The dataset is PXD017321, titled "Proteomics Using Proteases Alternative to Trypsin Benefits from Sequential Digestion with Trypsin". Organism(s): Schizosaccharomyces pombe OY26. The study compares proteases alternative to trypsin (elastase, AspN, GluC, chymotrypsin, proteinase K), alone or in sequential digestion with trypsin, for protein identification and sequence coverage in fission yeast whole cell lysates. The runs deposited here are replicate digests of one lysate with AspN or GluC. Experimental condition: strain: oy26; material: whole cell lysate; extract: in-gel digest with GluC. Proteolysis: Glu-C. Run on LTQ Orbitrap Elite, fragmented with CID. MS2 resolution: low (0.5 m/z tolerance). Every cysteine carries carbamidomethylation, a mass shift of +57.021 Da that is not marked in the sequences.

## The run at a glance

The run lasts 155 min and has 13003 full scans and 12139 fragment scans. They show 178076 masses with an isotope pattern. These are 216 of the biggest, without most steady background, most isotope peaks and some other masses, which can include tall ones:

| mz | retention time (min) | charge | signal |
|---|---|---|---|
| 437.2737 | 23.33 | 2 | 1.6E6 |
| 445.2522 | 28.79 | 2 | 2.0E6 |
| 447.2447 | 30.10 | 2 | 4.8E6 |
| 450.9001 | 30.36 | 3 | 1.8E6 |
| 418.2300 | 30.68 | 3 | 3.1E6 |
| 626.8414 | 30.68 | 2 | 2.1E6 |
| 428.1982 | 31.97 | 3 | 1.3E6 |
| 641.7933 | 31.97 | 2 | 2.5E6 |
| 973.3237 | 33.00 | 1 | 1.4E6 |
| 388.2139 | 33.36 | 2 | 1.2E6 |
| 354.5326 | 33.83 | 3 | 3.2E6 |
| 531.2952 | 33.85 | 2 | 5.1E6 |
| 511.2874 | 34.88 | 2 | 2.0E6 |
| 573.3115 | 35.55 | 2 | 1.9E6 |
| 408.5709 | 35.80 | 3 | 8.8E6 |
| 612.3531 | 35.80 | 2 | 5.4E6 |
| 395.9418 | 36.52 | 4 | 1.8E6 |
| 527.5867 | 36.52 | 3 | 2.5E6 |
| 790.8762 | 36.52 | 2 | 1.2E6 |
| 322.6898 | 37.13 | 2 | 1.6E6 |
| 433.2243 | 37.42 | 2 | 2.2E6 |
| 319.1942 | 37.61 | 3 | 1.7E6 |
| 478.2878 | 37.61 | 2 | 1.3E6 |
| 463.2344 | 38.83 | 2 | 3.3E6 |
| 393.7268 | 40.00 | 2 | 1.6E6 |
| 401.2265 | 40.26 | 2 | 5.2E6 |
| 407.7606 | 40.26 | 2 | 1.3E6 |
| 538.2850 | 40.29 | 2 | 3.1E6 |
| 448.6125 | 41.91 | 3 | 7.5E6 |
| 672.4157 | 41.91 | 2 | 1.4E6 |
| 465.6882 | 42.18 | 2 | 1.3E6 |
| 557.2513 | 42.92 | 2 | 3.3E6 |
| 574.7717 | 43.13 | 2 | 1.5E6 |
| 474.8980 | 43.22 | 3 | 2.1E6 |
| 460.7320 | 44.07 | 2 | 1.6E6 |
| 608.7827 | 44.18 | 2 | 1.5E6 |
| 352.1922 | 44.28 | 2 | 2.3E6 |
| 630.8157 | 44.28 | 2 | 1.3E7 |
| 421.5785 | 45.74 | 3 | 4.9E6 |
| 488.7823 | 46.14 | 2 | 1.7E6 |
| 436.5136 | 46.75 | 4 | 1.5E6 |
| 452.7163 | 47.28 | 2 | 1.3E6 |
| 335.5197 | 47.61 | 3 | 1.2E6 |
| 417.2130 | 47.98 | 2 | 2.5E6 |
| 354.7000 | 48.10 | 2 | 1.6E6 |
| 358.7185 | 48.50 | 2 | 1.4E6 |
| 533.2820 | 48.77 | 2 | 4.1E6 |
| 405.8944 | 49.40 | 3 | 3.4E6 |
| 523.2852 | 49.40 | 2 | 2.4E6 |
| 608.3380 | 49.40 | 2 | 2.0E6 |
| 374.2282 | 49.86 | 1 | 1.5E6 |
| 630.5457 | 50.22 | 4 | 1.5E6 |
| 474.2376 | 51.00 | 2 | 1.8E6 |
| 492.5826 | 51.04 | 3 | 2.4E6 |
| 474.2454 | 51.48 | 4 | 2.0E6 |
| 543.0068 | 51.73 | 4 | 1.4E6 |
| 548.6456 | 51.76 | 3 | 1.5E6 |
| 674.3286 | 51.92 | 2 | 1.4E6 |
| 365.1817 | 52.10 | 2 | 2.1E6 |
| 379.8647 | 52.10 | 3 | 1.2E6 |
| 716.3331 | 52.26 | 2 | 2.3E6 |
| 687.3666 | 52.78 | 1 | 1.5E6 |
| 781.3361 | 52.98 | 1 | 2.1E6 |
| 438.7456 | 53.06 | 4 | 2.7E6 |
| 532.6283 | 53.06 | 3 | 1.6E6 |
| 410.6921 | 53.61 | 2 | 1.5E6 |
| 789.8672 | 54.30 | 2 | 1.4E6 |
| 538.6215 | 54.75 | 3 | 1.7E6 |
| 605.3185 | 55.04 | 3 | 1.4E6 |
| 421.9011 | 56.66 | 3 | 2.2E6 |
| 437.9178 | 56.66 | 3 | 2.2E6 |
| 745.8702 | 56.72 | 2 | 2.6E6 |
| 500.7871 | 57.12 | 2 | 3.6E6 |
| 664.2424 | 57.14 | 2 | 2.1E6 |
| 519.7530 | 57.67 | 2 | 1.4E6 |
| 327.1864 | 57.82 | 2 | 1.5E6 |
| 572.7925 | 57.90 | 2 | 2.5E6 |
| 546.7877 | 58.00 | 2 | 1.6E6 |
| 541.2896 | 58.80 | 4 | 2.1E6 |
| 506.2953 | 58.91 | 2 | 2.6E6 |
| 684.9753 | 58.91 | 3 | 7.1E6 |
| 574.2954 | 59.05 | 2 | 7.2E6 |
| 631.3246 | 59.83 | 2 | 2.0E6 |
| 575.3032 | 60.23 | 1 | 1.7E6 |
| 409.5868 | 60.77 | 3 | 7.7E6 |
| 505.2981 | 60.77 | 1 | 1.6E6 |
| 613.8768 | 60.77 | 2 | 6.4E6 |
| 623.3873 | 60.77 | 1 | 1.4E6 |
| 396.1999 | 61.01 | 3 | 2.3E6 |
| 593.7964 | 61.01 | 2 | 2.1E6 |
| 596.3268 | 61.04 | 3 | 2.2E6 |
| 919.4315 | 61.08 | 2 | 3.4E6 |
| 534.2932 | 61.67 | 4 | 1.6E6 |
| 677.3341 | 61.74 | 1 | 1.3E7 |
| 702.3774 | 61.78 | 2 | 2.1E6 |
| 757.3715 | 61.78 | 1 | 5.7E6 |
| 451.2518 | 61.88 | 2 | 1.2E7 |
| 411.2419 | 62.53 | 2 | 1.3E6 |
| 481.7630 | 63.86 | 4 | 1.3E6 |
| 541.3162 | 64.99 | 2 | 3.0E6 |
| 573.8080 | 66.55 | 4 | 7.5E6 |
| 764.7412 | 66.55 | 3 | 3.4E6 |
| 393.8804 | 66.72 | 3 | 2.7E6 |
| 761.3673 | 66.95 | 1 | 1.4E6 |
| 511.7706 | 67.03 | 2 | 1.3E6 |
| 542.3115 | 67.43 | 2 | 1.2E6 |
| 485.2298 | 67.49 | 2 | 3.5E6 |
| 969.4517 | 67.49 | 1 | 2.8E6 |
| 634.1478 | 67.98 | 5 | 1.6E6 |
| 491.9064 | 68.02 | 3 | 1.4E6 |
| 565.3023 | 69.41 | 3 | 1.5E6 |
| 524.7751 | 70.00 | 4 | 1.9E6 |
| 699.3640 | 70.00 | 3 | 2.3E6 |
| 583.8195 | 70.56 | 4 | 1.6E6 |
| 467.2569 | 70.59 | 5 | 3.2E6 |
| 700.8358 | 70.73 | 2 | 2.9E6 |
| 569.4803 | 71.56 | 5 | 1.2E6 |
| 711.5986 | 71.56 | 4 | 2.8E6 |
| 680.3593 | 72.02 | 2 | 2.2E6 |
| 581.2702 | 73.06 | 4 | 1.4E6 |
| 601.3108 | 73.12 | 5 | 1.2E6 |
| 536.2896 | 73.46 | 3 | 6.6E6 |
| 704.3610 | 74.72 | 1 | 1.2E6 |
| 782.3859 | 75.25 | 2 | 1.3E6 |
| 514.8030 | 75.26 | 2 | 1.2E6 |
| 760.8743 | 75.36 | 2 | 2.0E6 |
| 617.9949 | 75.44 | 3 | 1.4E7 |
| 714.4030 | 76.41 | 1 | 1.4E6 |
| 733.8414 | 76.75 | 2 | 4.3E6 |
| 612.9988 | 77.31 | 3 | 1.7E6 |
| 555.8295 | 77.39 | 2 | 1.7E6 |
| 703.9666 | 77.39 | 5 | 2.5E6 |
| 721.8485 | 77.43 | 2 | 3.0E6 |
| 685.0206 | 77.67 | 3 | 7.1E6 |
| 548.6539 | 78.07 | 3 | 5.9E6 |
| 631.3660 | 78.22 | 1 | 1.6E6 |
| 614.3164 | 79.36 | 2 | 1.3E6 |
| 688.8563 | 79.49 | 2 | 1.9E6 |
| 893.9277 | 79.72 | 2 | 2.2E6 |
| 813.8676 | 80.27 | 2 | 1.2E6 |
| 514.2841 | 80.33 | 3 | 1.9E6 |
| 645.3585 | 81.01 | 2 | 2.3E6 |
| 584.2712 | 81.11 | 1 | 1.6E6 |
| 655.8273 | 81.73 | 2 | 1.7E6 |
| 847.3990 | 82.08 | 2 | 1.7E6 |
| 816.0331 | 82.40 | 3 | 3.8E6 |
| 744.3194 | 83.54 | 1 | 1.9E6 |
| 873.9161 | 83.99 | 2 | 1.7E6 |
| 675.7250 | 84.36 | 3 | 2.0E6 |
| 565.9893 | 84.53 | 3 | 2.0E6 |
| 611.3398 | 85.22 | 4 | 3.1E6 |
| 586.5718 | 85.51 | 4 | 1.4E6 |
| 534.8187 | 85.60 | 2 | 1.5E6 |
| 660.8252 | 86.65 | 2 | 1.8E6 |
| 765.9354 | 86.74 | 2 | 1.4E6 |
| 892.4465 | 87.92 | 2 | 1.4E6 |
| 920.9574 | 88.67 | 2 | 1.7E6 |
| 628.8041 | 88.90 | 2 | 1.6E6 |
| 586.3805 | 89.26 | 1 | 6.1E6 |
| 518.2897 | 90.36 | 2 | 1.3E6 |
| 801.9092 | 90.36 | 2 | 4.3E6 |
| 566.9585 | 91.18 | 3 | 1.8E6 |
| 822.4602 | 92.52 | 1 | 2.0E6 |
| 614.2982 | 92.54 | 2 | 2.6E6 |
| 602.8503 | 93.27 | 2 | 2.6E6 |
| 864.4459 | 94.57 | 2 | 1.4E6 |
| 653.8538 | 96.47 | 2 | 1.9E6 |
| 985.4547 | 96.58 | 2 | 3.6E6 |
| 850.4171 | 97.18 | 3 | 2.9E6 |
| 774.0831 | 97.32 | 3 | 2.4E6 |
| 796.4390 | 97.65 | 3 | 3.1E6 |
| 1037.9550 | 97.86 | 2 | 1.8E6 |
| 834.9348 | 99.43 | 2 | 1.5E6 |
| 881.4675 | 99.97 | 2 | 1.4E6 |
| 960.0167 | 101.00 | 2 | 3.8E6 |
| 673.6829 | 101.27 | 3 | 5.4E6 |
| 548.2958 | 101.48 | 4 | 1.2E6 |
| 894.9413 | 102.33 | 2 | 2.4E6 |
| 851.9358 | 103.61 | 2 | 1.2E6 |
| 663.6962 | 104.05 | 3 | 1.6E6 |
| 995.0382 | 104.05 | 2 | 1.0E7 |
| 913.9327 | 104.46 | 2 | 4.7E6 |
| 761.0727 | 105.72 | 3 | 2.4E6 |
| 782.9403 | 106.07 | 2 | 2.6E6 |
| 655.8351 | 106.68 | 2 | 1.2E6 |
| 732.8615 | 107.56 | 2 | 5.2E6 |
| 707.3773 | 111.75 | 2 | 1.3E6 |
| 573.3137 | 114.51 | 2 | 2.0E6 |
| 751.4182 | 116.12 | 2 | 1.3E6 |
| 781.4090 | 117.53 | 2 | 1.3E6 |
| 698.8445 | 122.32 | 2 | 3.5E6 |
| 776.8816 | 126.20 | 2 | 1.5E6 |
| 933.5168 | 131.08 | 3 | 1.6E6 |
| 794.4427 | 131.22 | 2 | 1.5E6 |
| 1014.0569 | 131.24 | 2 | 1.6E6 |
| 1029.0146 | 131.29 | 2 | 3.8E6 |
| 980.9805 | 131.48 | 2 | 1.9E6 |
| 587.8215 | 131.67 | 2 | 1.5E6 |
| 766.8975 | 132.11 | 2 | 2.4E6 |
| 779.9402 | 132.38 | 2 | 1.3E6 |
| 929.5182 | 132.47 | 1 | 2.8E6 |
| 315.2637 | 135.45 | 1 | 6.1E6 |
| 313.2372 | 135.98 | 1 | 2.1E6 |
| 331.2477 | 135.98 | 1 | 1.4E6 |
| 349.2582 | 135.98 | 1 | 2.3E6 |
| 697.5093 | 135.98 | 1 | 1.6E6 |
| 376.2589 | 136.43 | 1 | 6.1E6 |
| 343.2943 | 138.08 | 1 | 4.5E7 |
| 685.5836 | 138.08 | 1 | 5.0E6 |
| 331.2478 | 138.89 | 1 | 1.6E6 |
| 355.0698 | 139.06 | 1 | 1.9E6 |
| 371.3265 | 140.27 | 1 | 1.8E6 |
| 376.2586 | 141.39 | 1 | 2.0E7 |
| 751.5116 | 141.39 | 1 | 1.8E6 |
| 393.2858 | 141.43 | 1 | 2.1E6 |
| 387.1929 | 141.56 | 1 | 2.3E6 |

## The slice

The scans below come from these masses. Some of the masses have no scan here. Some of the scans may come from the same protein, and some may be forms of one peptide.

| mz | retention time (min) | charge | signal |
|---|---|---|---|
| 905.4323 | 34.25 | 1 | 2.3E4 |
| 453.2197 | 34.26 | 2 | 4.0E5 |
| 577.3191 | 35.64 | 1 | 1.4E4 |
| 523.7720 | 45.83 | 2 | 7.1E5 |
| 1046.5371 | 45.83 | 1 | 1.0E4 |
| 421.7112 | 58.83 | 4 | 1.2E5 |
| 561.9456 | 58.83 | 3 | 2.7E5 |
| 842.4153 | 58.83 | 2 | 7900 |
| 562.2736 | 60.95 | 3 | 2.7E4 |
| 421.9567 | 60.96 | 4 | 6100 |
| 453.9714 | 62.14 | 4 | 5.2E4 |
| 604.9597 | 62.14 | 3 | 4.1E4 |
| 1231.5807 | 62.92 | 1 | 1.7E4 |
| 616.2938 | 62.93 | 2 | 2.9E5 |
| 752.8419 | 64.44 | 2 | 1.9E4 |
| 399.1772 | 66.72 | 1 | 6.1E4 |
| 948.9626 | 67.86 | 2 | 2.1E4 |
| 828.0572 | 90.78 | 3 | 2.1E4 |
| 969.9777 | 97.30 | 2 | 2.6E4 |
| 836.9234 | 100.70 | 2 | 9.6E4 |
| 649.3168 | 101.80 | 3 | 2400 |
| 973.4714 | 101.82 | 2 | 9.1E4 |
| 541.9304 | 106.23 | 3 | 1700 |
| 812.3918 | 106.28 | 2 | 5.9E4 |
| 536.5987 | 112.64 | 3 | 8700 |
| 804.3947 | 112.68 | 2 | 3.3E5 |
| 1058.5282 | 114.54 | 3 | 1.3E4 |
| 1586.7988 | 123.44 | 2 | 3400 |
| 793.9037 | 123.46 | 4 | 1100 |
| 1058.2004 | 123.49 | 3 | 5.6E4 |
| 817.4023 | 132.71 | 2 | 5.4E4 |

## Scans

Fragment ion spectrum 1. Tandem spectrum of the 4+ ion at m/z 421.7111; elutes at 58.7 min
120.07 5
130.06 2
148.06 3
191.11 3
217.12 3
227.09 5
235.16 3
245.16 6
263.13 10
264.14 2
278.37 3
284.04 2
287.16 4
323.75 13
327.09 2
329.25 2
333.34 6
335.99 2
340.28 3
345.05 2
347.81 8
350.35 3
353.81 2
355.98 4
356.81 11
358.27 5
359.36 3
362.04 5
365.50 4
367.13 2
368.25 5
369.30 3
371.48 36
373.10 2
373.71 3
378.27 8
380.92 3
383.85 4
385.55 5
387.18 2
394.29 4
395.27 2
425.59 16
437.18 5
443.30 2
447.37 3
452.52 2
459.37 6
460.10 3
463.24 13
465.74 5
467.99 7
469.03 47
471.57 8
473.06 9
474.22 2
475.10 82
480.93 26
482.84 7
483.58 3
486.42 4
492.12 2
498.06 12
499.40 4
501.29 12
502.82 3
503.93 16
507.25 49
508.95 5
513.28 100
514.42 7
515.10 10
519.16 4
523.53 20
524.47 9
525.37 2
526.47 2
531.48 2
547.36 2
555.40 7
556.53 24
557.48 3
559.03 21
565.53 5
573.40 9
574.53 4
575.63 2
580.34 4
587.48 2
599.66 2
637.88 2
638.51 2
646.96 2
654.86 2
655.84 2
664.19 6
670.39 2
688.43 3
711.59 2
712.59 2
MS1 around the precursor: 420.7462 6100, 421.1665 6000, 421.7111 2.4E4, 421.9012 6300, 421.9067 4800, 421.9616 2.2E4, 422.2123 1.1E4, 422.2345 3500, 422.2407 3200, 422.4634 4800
Match: FDTKKNDFDSKLPE (0.99)
Marked peaks:
148.06	y1
358.27	y3
573.40	y5
688.43	y6
263.13	b2
425.59	b7^2+
556.53	b9^2+
371.48	b9^3+
480.93	b12^3+
513.28	b13^3+ or y13^3+
574.53	y5 iso1

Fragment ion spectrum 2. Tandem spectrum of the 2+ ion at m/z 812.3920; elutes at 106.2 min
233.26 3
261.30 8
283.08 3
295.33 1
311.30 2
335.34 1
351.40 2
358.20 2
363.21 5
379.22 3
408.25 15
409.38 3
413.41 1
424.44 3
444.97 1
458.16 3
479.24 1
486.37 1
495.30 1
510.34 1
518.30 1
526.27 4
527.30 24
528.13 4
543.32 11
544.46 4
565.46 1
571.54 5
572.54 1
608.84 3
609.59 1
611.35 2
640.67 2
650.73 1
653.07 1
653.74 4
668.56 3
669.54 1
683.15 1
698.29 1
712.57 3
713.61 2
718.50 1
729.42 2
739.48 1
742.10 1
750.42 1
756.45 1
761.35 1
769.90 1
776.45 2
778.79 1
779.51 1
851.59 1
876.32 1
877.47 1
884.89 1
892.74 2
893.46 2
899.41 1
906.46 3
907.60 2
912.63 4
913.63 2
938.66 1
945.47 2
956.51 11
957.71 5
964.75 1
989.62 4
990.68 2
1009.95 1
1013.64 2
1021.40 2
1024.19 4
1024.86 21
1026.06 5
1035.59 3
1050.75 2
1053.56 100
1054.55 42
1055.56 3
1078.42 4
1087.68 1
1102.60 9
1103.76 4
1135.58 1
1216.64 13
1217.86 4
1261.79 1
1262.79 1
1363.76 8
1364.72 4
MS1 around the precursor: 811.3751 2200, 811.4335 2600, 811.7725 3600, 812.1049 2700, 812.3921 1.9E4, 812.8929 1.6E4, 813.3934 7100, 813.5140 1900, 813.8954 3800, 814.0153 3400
Match: LFFYPPFTTM[Oxidation]SKE (0.99)
Marked peaks:
363.21	y3
712.57	y6
956.51	y8
1053.56	y9
527.30	y9^2+
1216.64	y10
608.84	y10^2+
1363.76	y11
261.30	b2
408.25	b3
571.54	b4
668.56	b5
912.63	b7
1013.64	b8
1035.59	y9-H2O
233.26	a2
543.32	a4
409.38	b3 iso1
572.54	b4 iso1
669.54	b5 iso1
713.61	y6 iso1
913.63	b7 iso1
1054.55	y9 iso1
1364.72	y11 iso1

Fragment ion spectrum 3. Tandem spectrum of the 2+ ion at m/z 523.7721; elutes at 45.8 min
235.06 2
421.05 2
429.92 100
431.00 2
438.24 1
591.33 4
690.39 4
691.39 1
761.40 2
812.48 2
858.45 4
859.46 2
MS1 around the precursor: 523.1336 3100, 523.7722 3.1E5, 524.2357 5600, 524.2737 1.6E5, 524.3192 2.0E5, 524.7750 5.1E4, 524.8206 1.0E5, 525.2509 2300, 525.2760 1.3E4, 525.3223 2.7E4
Match: STPAVEKVSE (0.99)
Marked peaks:
235.06	y2
591.33	y5
690.39	y6
858.45	y8
429.92	y8^2+
812.48	b8
438.24	b5-H2O
691.39	y6 iso1
859.46	y8 iso1

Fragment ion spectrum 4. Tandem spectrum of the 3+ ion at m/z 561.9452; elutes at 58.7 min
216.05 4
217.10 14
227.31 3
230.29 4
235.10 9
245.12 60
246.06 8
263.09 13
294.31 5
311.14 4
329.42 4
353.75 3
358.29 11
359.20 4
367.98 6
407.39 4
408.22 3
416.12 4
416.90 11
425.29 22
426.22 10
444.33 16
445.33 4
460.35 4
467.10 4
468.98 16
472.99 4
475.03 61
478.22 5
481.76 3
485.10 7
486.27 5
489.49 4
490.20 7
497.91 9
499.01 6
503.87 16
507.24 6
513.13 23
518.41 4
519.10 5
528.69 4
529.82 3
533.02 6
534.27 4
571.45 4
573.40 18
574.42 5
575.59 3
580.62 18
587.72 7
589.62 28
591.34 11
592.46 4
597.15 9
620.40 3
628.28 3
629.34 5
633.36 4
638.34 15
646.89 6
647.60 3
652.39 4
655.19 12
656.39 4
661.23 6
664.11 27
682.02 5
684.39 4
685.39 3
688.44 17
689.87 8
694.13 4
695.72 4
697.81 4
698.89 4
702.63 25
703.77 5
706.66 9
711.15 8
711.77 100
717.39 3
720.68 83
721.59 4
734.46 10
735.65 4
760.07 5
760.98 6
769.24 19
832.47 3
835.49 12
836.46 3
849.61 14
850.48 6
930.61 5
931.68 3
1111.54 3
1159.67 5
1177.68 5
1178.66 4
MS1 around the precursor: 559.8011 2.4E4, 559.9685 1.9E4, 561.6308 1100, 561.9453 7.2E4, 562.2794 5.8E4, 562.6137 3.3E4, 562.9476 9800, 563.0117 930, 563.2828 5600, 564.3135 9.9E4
Same neutral mass as scan 1, at another charge and at about the same time. The peaks in common include that scan's b2, b7^2+, y3, y5 and y6.
Match: FDTKKNDFDSKLPE (0.99)
Marked peaks:
245.12	y2
358.29	y3
573.40	y5
688.44	y6
835.49	y7
597.15	y10^2+
711.77	y12^2+
263.09	b2
620.40	b5
734.46	b6
849.61	b7
425.29	b7^2+
1111.54	b9
664.11	b11^2+
720.68	b12^2+
702.63	y12-H2O^2+
717.39	b6-NH3
235.10	a2
513.13	y13^3+ or b13^3+
769.24	y13^2+ or b13^2+
574.42	y5 iso1
735.65	b6 iso1
836.46	y7 iso1
850.48	b7 iso1

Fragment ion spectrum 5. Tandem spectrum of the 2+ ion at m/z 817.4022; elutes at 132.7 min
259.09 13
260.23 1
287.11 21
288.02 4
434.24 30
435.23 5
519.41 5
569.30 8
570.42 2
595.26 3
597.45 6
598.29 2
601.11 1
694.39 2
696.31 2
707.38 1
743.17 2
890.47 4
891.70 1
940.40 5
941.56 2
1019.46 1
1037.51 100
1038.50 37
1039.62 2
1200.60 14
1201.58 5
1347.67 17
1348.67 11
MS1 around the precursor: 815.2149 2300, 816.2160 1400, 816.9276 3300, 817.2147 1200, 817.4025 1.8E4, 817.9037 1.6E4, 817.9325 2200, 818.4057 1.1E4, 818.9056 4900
Match: [Delta:H(2)C(2)]-LFFYPPFTTMSKE (0.80)
Marked peaks:
595.26	y5
696.31	y6
940.40	y8
1037.51	y9
519.41	y9^2+
1200.60	y10
1347.67	y11
287.11	b2
434.24	b3
597.45	b4
694.39	b5
1019.46	y9-H2O
569.30	a4
259.09	y2-NH3 or a2
435.23	b3 iso1
598.29	b4 iso1
941.56	y8 iso1
1038.50	y9 iso1
1201.58	y10 iso1
1348.67	y11 iso1

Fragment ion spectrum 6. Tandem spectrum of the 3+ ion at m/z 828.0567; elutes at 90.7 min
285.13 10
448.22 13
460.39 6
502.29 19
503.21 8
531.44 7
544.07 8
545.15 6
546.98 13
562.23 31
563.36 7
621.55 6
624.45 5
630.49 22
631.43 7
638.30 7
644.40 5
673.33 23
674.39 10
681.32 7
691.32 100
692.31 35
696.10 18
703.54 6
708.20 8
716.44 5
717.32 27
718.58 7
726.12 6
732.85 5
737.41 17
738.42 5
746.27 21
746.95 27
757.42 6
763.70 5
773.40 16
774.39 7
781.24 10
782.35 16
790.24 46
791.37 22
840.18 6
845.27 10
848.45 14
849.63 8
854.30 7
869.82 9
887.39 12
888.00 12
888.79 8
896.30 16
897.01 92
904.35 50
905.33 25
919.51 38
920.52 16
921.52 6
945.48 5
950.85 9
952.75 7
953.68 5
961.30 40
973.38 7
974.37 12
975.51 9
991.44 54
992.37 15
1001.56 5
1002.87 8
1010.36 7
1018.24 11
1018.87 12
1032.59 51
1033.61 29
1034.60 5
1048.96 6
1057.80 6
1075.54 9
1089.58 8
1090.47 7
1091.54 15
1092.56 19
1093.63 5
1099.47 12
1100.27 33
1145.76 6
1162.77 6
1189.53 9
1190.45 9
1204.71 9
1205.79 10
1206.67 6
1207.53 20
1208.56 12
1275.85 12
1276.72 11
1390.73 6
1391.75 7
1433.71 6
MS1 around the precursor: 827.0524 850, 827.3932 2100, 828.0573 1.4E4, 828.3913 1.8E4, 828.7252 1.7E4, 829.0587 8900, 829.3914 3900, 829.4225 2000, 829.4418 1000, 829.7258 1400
Match: KFLIQSMAIGDADTSNVENYHE (0.99)
Marked peaks:
285.13	y2
448.22	y3
562.23	y4
691.32	y5
904.35	y7
991.44	y8
1092.56	y9
546.98	y9^2+
1207.53	y10
782.35	y14^2+
502.29	b4
630.49	b5
848.45	b7
919.51	b8
460.39	b8^2+
1032.59	b9
1089.58	b10
1204.71	b11
638.30	b12^2+
1390.73	b13
696.10	b13^2+
746.27	b14^2+
961.30	b18^2+
1018.24	b19^2+
1099.47	b20^2+
973.38	y8-H2O
974.37	y8-NH3
1189.53	y10-H2O
1190.45	y10-NH3
737.41	b14-H2O^2+
790.24	y6 or b15^2+
887.39	y7-NH3 or b17-H2O^2+
503.21	b4 iso1
563.36	y4 iso1
631.43	b5 iso1
692.31	y5 iso1
849.63	b7 iso1
905.33	y7 iso1
920.52	b8 iso1
975.51	y8-NH3 iso1
992.37	y8 iso1
1033.61	b9 iso1
1090.47	b10 iso1
1093.63	y9 iso1
1208.56	y10 iso1

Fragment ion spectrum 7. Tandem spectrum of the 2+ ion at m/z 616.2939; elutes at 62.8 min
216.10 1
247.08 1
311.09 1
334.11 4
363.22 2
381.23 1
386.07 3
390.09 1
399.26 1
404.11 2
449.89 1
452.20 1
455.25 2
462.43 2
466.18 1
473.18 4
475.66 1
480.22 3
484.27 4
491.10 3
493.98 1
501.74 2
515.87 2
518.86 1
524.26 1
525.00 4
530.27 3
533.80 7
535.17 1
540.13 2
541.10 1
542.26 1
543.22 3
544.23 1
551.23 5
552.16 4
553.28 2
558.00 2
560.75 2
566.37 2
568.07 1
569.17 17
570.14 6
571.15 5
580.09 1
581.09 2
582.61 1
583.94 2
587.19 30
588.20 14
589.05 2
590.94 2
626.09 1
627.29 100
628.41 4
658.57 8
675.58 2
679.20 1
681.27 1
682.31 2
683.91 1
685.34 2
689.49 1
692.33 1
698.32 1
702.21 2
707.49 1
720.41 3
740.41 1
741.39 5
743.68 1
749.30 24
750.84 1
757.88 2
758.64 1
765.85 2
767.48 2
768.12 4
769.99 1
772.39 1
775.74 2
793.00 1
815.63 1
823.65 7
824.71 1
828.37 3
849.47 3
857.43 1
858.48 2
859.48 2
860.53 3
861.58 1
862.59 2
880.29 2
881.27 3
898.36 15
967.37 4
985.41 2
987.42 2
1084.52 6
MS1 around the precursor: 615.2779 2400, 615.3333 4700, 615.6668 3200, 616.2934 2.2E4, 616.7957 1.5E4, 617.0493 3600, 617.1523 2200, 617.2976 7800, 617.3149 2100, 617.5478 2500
Match: NTSTSNPPVSVE (0.99)
Marked peaks:
334.11	y3
530.27	y5
627.29	y6
741.39	y7
828.37	y8
491.10	b5
898.36	b9
985.41	b10
1084.52	b11
386.07	b4-H2O
473.18	b5-H2O
587.19	b6-H2O
967.37	b10-H2O
628.41	y6 iso1

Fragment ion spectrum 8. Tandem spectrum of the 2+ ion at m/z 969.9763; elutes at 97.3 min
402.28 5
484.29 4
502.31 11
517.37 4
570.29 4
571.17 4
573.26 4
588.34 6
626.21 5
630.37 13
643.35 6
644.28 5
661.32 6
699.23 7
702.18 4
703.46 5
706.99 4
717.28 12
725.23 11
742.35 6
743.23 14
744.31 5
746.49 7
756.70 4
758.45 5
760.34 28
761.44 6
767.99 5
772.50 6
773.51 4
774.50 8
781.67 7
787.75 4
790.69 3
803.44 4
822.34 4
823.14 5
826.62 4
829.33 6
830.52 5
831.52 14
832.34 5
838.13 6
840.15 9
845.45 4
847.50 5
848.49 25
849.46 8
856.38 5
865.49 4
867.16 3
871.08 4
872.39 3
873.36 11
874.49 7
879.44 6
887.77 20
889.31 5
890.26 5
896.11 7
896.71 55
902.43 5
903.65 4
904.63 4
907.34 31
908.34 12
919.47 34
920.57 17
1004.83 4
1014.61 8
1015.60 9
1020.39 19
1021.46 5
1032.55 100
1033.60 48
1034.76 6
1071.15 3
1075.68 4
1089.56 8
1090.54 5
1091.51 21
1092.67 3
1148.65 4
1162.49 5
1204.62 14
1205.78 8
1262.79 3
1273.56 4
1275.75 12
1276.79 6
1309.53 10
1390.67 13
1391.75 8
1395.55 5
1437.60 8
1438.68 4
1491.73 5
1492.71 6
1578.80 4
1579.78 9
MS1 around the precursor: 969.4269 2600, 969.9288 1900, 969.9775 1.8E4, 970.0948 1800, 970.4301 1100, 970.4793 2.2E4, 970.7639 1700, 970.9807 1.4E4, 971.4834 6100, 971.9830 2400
Compared with scan 6, this peptide measures about 543.21 Da lighter. The peaks in common include scan 6's b4, b5, b7, b8, b9, b10, b11 and b13.
Match: KFLIQSMAIGDADTSNVE (0.99)
Marked peaks:
907.34	y9
1020.39	y10
1091.51	y11
1309.53	y13
1437.60	y14
502.31	b4
630.37	b5
848.49	b7
919.47	b8
1032.55	b9
1089.56	b10
1204.62	b11
1275.75	b12
1390.67	b13
1491.73	b14
1578.80	b15
896.71	b17^2+
889.31	y9-H2O
484.29	b4-H2O
831.52	b7-NH3
902.43	b8-NH3
1014.61	b9-H2O
1015.60	b9-NH3
717.28	y7-H2O or b6
849.46	b7 iso1
908.34	y9 iso1
920.57	b8 iso1
1021.46	y10 iso1
1033.60	b9 iso1
1090.54	b10 iso1
1092.67	y11 iso1
1205.78	b11 iso1
1276.79	b12 iso1
1391.75	b13 iso1
1438.68	y14 iso1
1492.71	b14 iso1

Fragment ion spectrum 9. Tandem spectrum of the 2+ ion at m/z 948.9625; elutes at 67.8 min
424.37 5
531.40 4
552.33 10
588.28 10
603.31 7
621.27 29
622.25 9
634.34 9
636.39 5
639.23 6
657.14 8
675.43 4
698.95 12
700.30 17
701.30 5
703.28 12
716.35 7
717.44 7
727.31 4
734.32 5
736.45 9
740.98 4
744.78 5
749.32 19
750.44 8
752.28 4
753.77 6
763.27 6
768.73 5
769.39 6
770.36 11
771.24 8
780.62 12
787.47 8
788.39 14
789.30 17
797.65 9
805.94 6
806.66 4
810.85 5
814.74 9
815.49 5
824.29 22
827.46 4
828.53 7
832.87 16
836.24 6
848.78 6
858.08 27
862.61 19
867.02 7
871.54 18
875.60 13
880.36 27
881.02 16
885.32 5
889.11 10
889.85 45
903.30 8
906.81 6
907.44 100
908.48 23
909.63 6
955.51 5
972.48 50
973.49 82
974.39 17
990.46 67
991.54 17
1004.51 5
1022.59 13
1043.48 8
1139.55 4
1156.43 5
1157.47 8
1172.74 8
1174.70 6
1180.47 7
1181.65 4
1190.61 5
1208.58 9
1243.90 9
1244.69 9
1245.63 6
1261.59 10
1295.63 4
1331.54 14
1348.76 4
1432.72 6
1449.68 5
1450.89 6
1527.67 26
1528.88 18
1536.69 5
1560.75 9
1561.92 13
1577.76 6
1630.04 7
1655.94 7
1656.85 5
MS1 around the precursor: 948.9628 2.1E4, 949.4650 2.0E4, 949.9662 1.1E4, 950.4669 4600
Match: QIKPSYSADPSSSTGASLT (0.99)
Marked peaks:
636.39	y7
907.44	y10
1022.59	y11
1180.47	y13
1527.67	y16
1655.94	y17
828.53	y17^2+
717.44	b6
875.60	b8
990.46	b9
1174.70	b11
1261.59	b12
1348.76	b13
1449.68	b14
1577.76	b16
832.87	b17^2+
889.85	b18^2+
531.40	y6-H2O
1004.51	y11-H2O
700.30	b6-NH3
787.47	b7-NH3
972.48	b9-H2O
973.49	b9-NH3
1156.43	b11-H2O
1157.47	b11-NH3
1244.69	b12-NH3
1331.54	b13-NH3
1432.72	b14-NH3
1560.75	b16-NH3
701.30	b6-NH3 iso1
908.48	y10 iso1
974.39	b9-NH3 iso1
991.54	b9 iso1
1181.65	y13 iso1
1245.63	b12-NH3 iso1
1656.85	y17 iso1

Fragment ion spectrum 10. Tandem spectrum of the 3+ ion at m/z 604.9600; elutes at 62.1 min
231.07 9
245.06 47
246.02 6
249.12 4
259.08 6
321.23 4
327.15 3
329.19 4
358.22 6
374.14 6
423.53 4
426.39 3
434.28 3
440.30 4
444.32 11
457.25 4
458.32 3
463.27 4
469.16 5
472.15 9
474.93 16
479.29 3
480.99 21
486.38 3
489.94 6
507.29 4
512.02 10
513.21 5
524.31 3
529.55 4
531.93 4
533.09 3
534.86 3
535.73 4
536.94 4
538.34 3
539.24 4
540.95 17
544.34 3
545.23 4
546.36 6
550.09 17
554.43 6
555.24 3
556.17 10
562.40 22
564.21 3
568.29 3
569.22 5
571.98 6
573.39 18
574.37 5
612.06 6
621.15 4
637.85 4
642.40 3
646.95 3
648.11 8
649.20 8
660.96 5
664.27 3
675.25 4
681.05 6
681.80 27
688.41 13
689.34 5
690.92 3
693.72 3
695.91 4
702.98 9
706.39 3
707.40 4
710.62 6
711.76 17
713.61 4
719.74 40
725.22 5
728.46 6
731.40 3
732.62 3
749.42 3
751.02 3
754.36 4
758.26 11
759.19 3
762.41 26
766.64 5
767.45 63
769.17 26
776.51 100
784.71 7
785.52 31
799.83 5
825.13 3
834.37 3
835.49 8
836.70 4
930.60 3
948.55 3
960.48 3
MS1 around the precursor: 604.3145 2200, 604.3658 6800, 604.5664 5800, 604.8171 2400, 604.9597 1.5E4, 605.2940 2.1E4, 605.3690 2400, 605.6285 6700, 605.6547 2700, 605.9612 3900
Against scan 1, this peptide measures about 129.04 Da heavier. The peaks in common include that scan's y3, y5 and y6.
Match: EFDTKKNDFDSKLPE (0.99)
Marked peaks:
245.06	y2
358.22	y3
486.38	y4
573.39	y5
688.41	y6
835.49	y7
711.76	y12^2+
474.93	y12^3+
769.17	y13^2+
562.40	y14^3+
749.42	b6
480.99	b8-H2O^2+
574.37	y5 iso1
689.34	y6 iso1

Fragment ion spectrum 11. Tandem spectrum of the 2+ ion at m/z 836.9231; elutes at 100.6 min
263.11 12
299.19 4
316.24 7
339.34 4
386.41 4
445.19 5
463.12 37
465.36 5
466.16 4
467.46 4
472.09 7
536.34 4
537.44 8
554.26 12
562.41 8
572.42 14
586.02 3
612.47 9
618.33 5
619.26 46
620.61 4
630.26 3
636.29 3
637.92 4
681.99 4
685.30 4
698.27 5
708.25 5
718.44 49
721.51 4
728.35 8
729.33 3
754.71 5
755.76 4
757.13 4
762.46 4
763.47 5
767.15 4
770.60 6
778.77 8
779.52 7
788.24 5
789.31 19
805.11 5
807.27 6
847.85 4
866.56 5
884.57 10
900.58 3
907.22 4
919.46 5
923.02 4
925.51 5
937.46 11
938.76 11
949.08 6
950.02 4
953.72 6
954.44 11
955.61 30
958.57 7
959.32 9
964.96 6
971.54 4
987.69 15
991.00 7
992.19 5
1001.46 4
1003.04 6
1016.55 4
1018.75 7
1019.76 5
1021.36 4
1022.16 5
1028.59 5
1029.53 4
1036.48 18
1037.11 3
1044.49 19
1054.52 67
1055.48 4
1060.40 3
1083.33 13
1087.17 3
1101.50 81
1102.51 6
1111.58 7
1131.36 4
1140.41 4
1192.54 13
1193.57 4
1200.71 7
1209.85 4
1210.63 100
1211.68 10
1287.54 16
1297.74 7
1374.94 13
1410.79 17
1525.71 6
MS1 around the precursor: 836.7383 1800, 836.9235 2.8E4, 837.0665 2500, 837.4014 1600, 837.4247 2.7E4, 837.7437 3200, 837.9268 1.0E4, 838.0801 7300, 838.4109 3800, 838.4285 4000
Match: NLASSVGGPTAVGVSLDE (0.99)
Marked peaks:
263.11	y2
463.12	y4
562.41	y5
619.26	y6
718.44	y7
789.31	y8
987.69	y10
1044.49	y11
1101.50	y12
1200.71	y13
1287.54	y14
1374.94	y15
299.19	b3
572.42	b6
884.57	b10
955.61	b11
1054.52	b12
1111.58	b13
1210.63	b14
1297.74	b15
1410.79	b16
1525.71	b17
554.26	b6-H2O
612.47	b7-NH3
866.56	b10-H2O
937.46	b11-H2O
1036.48	b12-H2O
1192.54	b14-H2O
1055.48	b12 iso1
1102.51	y12 iso1
1211.68	b14 iso1

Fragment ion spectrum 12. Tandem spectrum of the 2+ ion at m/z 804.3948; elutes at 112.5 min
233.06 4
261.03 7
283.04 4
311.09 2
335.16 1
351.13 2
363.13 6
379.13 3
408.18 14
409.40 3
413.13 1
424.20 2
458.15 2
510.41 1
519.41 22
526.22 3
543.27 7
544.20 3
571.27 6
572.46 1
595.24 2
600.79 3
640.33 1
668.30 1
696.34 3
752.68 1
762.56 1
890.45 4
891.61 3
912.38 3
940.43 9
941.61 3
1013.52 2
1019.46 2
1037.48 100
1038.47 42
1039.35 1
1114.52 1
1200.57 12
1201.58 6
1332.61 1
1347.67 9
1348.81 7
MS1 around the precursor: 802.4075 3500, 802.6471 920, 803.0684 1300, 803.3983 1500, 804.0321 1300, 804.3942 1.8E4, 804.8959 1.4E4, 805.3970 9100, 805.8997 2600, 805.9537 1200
Compared with scan 2, this peptide measures about 15.99 Da lighter. Shared peaks include scan 2's b2, b3, b4, b5, b7, b8 and y3. Shifted by that mass, divided by the ion's charge: scan 2's y6 to 696.34, y8 to 940.43, y9 to 1037.48, y9^2+ to 519.41, y10 to 1200.57.
Match: LFFYPPFTTMSKE (0.99)
Marked peaks:
363.13	y3
595.24	y5
696.34	y6
940.43	y8
1037.48	y9
519.41	y9^2+
1200.57	y10
600.79	y10^2+
1347.67	y11
261.03	b2
408.18	b3
571.27	b4
668.30	b5
912.38	b7
1013.52	b8
1114.52	b9
1332.61	b11
1019.46	y9-H2O
233.06	a2
543.27	a4
572.46	b4 iso1
941.61	y8 iso1
1038.47	y9 iso1
1201.58	y10 iso1
1348.81	y11 iso1

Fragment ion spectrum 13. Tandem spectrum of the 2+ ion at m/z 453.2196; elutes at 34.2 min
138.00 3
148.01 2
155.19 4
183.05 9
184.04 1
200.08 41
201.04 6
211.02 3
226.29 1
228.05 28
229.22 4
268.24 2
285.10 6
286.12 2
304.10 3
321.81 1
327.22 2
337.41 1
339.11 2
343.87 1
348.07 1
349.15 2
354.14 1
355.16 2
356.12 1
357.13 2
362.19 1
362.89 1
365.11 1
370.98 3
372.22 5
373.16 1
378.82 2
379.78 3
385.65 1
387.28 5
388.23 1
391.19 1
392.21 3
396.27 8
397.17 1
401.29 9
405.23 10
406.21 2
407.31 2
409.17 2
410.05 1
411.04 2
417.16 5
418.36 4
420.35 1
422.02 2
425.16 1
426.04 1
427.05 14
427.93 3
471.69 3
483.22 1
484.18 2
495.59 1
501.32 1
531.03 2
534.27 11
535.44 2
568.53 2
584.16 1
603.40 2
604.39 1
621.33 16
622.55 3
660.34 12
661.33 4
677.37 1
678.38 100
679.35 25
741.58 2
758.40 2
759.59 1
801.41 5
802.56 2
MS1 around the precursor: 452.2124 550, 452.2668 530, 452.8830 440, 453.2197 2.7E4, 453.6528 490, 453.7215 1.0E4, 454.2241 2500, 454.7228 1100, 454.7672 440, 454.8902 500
Match: NLGSETRE (0.99)
Marked peaks:
304.10	y2
405.23	y3
534.27	y4
621.33	y5
678.38	y6
396.27	y7^2+
228.05	b2
285.10	b3
372.22	b4
660.34	y6-H2O
268.24	b3-NH3
355.16	b4-NH3
200.08	a2
373.16	b4 iso1
406.21	y3 iso1
535.44	y4 iso1
679.35	y6 iso1

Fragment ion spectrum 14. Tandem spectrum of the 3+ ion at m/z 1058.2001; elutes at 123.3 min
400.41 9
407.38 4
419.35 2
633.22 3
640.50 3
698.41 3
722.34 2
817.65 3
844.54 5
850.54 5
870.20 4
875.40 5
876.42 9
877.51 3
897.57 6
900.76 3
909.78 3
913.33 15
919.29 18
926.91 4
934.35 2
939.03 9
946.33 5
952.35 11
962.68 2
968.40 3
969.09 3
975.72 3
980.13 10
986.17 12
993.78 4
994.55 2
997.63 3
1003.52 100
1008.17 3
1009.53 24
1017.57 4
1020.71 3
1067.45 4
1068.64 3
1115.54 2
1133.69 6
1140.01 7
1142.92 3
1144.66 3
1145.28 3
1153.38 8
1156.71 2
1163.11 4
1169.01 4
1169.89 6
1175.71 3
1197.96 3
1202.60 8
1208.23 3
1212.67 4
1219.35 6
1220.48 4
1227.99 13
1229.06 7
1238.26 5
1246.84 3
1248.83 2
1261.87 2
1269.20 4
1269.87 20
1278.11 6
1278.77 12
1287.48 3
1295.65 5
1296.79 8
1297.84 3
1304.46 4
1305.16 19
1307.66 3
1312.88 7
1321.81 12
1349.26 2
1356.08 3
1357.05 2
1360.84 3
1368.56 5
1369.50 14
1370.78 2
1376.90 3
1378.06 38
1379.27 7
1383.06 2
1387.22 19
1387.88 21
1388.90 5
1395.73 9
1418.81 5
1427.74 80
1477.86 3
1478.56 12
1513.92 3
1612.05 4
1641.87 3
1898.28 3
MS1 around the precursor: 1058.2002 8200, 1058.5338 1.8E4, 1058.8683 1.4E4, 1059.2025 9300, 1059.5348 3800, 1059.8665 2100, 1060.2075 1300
Match: SAQIPDASVVQTVVTDADNGAASVKDTIVTAE (0.90)
Marked peaks:
419.35	y4
876.42	y8
975.72	y9
1133.69	y11
939.03	y19^2+
1387.22	y28^2+
400.41	b4
968.40	b10
1296.79	b13
1395.73	b14
1612.05	b16
1020.71	b21^2+
1378.06	b28^2+
1477.86	b30^2+
1278.77	b13-H2O
877.51	y8 iso1
1297.84	b13 iso1

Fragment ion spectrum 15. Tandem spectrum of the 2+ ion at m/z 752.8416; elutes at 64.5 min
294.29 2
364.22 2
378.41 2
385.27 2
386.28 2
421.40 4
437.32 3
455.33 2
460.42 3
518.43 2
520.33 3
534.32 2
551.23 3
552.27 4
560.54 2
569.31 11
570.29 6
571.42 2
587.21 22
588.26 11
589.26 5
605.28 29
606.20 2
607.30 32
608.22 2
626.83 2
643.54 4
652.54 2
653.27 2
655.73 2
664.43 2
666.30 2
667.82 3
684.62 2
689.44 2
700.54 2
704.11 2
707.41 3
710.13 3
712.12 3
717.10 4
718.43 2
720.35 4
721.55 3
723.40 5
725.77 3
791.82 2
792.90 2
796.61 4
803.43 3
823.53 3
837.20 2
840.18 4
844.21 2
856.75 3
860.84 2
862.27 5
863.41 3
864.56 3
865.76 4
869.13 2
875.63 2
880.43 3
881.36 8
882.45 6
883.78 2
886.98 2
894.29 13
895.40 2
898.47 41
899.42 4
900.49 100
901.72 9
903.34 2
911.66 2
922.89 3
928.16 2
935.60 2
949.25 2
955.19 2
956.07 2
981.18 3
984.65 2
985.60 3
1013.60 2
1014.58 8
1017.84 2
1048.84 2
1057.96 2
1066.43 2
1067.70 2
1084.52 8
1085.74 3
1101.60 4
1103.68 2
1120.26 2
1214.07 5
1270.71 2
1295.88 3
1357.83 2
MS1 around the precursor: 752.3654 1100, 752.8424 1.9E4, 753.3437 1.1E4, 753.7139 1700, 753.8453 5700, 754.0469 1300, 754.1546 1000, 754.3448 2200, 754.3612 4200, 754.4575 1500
Compared with scan 7, the neutral mass is about 273.10 Da heavier. The peaks in common include that scan's b9 and b10. Moved by the same mass: scan 7's y3 to 607.30 (y6 here), y5 to 803.43 (y8 here), y6 to 900.49 (y9 here), y7 to 1014.58 (y10 here), y8 to 1101.60 (y11 here).
Match: NTSTSNPPVSVEGSE (0.99)
Marked peaks:
520.33	y5
607.30	y6
803.43	y8
900.49	y9
1014.58	y10
1101.60	y11
605.28	b6
898.47	b9
985.60	b10
386.28	b4-H2O
587.21	b6-H2O
880.43	b9-H2O
881.36	b9-NH3
1084.52	b11 or y11-NH3
606.20	b6 iso1
608.22	y6 iso1
899.42	b9 iso1

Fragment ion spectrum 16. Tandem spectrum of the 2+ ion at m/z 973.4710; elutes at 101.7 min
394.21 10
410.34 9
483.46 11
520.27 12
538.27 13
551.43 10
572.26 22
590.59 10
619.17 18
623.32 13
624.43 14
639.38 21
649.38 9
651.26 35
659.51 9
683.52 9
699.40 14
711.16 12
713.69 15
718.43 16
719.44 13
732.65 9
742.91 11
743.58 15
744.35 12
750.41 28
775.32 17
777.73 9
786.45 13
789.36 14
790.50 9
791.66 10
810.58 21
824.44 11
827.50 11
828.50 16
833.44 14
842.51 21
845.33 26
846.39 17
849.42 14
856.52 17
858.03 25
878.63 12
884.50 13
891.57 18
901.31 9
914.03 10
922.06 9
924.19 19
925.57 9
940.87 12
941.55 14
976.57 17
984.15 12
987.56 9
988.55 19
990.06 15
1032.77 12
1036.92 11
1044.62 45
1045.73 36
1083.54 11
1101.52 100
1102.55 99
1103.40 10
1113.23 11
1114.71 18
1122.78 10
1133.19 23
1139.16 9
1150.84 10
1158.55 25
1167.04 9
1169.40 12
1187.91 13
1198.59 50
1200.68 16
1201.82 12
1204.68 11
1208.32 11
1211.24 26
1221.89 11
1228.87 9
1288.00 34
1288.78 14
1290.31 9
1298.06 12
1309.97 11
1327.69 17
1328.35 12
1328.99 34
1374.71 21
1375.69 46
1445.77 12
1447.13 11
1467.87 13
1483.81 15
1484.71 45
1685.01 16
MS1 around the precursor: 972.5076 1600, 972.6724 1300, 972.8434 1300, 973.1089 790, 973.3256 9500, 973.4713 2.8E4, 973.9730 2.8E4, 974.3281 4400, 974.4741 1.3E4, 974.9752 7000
Compared with scan 11, this peptide measures about 273.10 Da heavier. Recurring here: scan 11's y7, y8, y10, y11, y12, y13, y14 and y15. Shifted by that mass: scan 11's b3 to 572.26 (b6 here), b6 to 845.33 (b9 here), b12 to 1327.69 (b15 here), b14 to 1483.81 (b17 here).
Match: GSENLASSVGGPTAVGVSLDE (0.99)
Marked peaks:
619.17	y6
718.43	y7
789.36	y8
987.56	y10
1044.62	y11
1101.52	y12
1200.68	y13
1288.00	y14
1374.71	y15
1445.77	y16
572.26	b6
845.33	b9
1327.69	b15
1483.81	b17
1083.54	y12-H2O
827.50	b9-H2O
828.50	b9-NH3
884.50	b10-H2O
846.39	b9 iso1
1045.73	y11 iso1
1201.82	y13 iso1

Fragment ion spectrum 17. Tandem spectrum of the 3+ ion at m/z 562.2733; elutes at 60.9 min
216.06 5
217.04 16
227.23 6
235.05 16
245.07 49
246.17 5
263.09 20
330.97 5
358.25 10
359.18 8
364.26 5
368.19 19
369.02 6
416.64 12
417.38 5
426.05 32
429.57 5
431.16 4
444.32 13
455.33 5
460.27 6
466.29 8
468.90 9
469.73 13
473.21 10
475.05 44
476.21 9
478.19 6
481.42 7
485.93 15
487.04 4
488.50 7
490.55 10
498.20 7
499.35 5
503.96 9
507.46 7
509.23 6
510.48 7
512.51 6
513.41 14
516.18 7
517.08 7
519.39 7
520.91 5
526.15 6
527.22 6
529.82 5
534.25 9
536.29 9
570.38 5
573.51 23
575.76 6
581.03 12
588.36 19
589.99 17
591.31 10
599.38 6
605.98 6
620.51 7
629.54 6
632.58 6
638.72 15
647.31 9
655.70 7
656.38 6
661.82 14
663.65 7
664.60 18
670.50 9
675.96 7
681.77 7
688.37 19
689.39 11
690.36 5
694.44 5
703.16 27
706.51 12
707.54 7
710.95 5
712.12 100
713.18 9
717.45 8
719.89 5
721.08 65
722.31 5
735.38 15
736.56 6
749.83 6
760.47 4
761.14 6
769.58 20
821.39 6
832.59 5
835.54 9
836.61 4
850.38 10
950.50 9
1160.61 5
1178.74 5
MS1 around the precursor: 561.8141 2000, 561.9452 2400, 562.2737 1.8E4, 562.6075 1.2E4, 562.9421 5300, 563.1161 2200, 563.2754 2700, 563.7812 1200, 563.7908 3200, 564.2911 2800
Compared with scan 1, the neutral mass is about 0.98 Da heavier. Recurring here: scan 1's b2, b7^2+, y3 and y6.
Match: FDTKKN[Deamidated]DFDSKLPE (0.95)
Marked peaks:
245.07	y2
358.25	y3
688.37	y6
835.54	y7
950.50	y8
661.82	y11^2+
712.12	y12^2+
263.09	b2
364.26	b3
735.38	b6
368.19	b6^2+
850.38	b7
426.05	b7^2+
664.60	b11^2+
721.08	b12^2+
588.36	y10-H2O^2+
717.45	b6-H2O
591.31	b10-H2O^2+
235.05	a2
513.41	y13^3+ or b13^3+
769.58	b13^2+ or y13^2+
689.39	y6 iso1
736.56	b6 iso1
836.61	y7 iso1

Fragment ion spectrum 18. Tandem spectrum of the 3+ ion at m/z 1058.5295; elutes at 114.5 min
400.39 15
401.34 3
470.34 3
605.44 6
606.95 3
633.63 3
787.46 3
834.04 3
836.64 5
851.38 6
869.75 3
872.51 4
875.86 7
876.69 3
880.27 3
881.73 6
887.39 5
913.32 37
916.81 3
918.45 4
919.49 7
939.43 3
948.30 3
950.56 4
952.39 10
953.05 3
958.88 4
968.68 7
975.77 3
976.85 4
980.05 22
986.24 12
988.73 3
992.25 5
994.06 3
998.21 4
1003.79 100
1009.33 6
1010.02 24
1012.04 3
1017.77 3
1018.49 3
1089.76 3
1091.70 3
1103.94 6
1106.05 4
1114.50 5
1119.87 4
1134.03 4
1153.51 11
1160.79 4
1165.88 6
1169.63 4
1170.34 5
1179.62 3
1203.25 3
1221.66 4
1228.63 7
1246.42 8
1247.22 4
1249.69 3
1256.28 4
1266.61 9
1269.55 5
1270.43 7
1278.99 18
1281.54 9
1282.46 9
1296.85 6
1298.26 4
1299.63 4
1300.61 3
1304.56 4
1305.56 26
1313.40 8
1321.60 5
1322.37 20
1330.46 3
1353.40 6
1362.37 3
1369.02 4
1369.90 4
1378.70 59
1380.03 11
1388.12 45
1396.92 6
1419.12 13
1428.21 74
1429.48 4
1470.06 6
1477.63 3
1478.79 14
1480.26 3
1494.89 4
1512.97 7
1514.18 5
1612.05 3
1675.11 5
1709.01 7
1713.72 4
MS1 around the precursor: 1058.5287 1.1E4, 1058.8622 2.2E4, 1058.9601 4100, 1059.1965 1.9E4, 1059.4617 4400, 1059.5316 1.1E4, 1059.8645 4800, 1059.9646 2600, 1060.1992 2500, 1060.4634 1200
Match: SAQIPDASVVQTVVTDADN[Deamidated]GAASVKDTIVTAE (0.80)
Marked peaks:
939.43	y19^2+
1153.51	y23^2+
1246.42	y25^2+
1281.54	y26^2+
1388.12	y28^2+
400.39	b4
1321.60	b27^2+
1428.21	b29^2+
980.05	y20-H2O^2+
851.38	b9-H2O
1179.62	b12-H2O
1419.12	b29-H2O^2+ or b29-NH3^2+
401.34	b4 iso1

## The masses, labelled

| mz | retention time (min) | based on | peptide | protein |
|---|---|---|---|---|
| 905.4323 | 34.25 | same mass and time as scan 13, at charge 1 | NLGSETRE | scs2 |
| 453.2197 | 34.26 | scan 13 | NLGSETRE | scs2 |
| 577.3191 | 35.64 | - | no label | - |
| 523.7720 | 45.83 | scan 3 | STPAVEKVSE | scs2 |
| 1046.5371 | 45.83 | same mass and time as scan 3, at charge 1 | STPAVEKVSE | scs2 |
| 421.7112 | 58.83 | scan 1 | FDTKKNDFDSKLPE | scs2 |
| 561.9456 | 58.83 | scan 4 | FDTKKNDFDSKLPE | scs2 |
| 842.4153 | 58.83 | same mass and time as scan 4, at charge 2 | FDTKKNDFDSKLPE | scs2 |
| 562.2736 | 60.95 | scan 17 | FDTKKN[Deamidated]DFDSKLPE | scs2 |
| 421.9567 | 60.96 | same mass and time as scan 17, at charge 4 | FDTKKN[Deamidated]DFDSKLPE | scs2 |
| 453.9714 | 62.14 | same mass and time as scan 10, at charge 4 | EFDTKKNDFDSKLPE | scs2 |
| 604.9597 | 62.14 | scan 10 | EFDTKKNDFDSKLPE | scs2 |
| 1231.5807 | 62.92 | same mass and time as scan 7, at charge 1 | NTSTSNPPVSVE | scs2 |
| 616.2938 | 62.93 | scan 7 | NTSTSNPPVSVE | scs2 |
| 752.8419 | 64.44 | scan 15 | NTSTSNPPVSVEGSE | scs2 |
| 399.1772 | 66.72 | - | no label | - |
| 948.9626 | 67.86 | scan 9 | QIKPSYSADPSSSTGASLT | scs2 |
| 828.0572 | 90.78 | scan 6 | KFLIQSMAIGDADTSNVENYHE | scs2 |
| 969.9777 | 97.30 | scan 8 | KFLIQSMAIGDADTSNVE | scs2 |
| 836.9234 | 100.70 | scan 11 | NLASSVGGPTAVGVSLDE | scs2 |
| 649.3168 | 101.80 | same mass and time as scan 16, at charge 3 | GSENLASSVGGPTAVGVSLDE | scs2 |
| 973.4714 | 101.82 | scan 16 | GSENLASSVGGPTAVGVSLDE | scs2 |
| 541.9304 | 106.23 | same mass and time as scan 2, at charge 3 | LFFYPPFTTM[Oxidation]SKE | scs2 |
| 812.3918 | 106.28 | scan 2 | LFFYPPFTTM[Oxidation]SKE | scs2 |
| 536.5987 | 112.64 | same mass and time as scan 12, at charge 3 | LFFYPPFTTMSKE | scs2 |
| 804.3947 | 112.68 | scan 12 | LFFYPPFTTMSKE | scs2 |
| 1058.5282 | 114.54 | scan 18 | SAQIPDASVVQTVVTDADN[Deamidated]GAASVKDTIVTAE (uncertain) | scs2, if the peptide is right |
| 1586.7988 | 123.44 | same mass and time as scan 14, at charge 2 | SAQIPDASVVQTVVTDADNGAASVKDTIVTAE | scs2 |
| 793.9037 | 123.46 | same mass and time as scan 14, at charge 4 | SAQIPDASVVQTVVTDADNGAASVKDTIVTAE | scs2 |
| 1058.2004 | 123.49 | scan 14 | SAQIPDASVVQTVVTDADNGAASVKDTIVTAE | scs2 |
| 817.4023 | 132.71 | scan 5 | [Delta:H(2)C(2)]-LFFYPPFTTMSKE (uncertain) | scs2, if the peptide is right |

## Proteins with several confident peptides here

- Scans 1, 2, 3, 4, 6, 7, 8, 9, 10, 11, 12, 13, 14, 15, 16 and 17: 13 peptides of Vesicle-associated membrane protein-associated protein scs2 (scs2, O60119). These scans cover residues 9-21, 82-103, 139-171, 202-233, 288-320 and 340-358 of its 383 residues. Scans 5 and 18 may belong here too.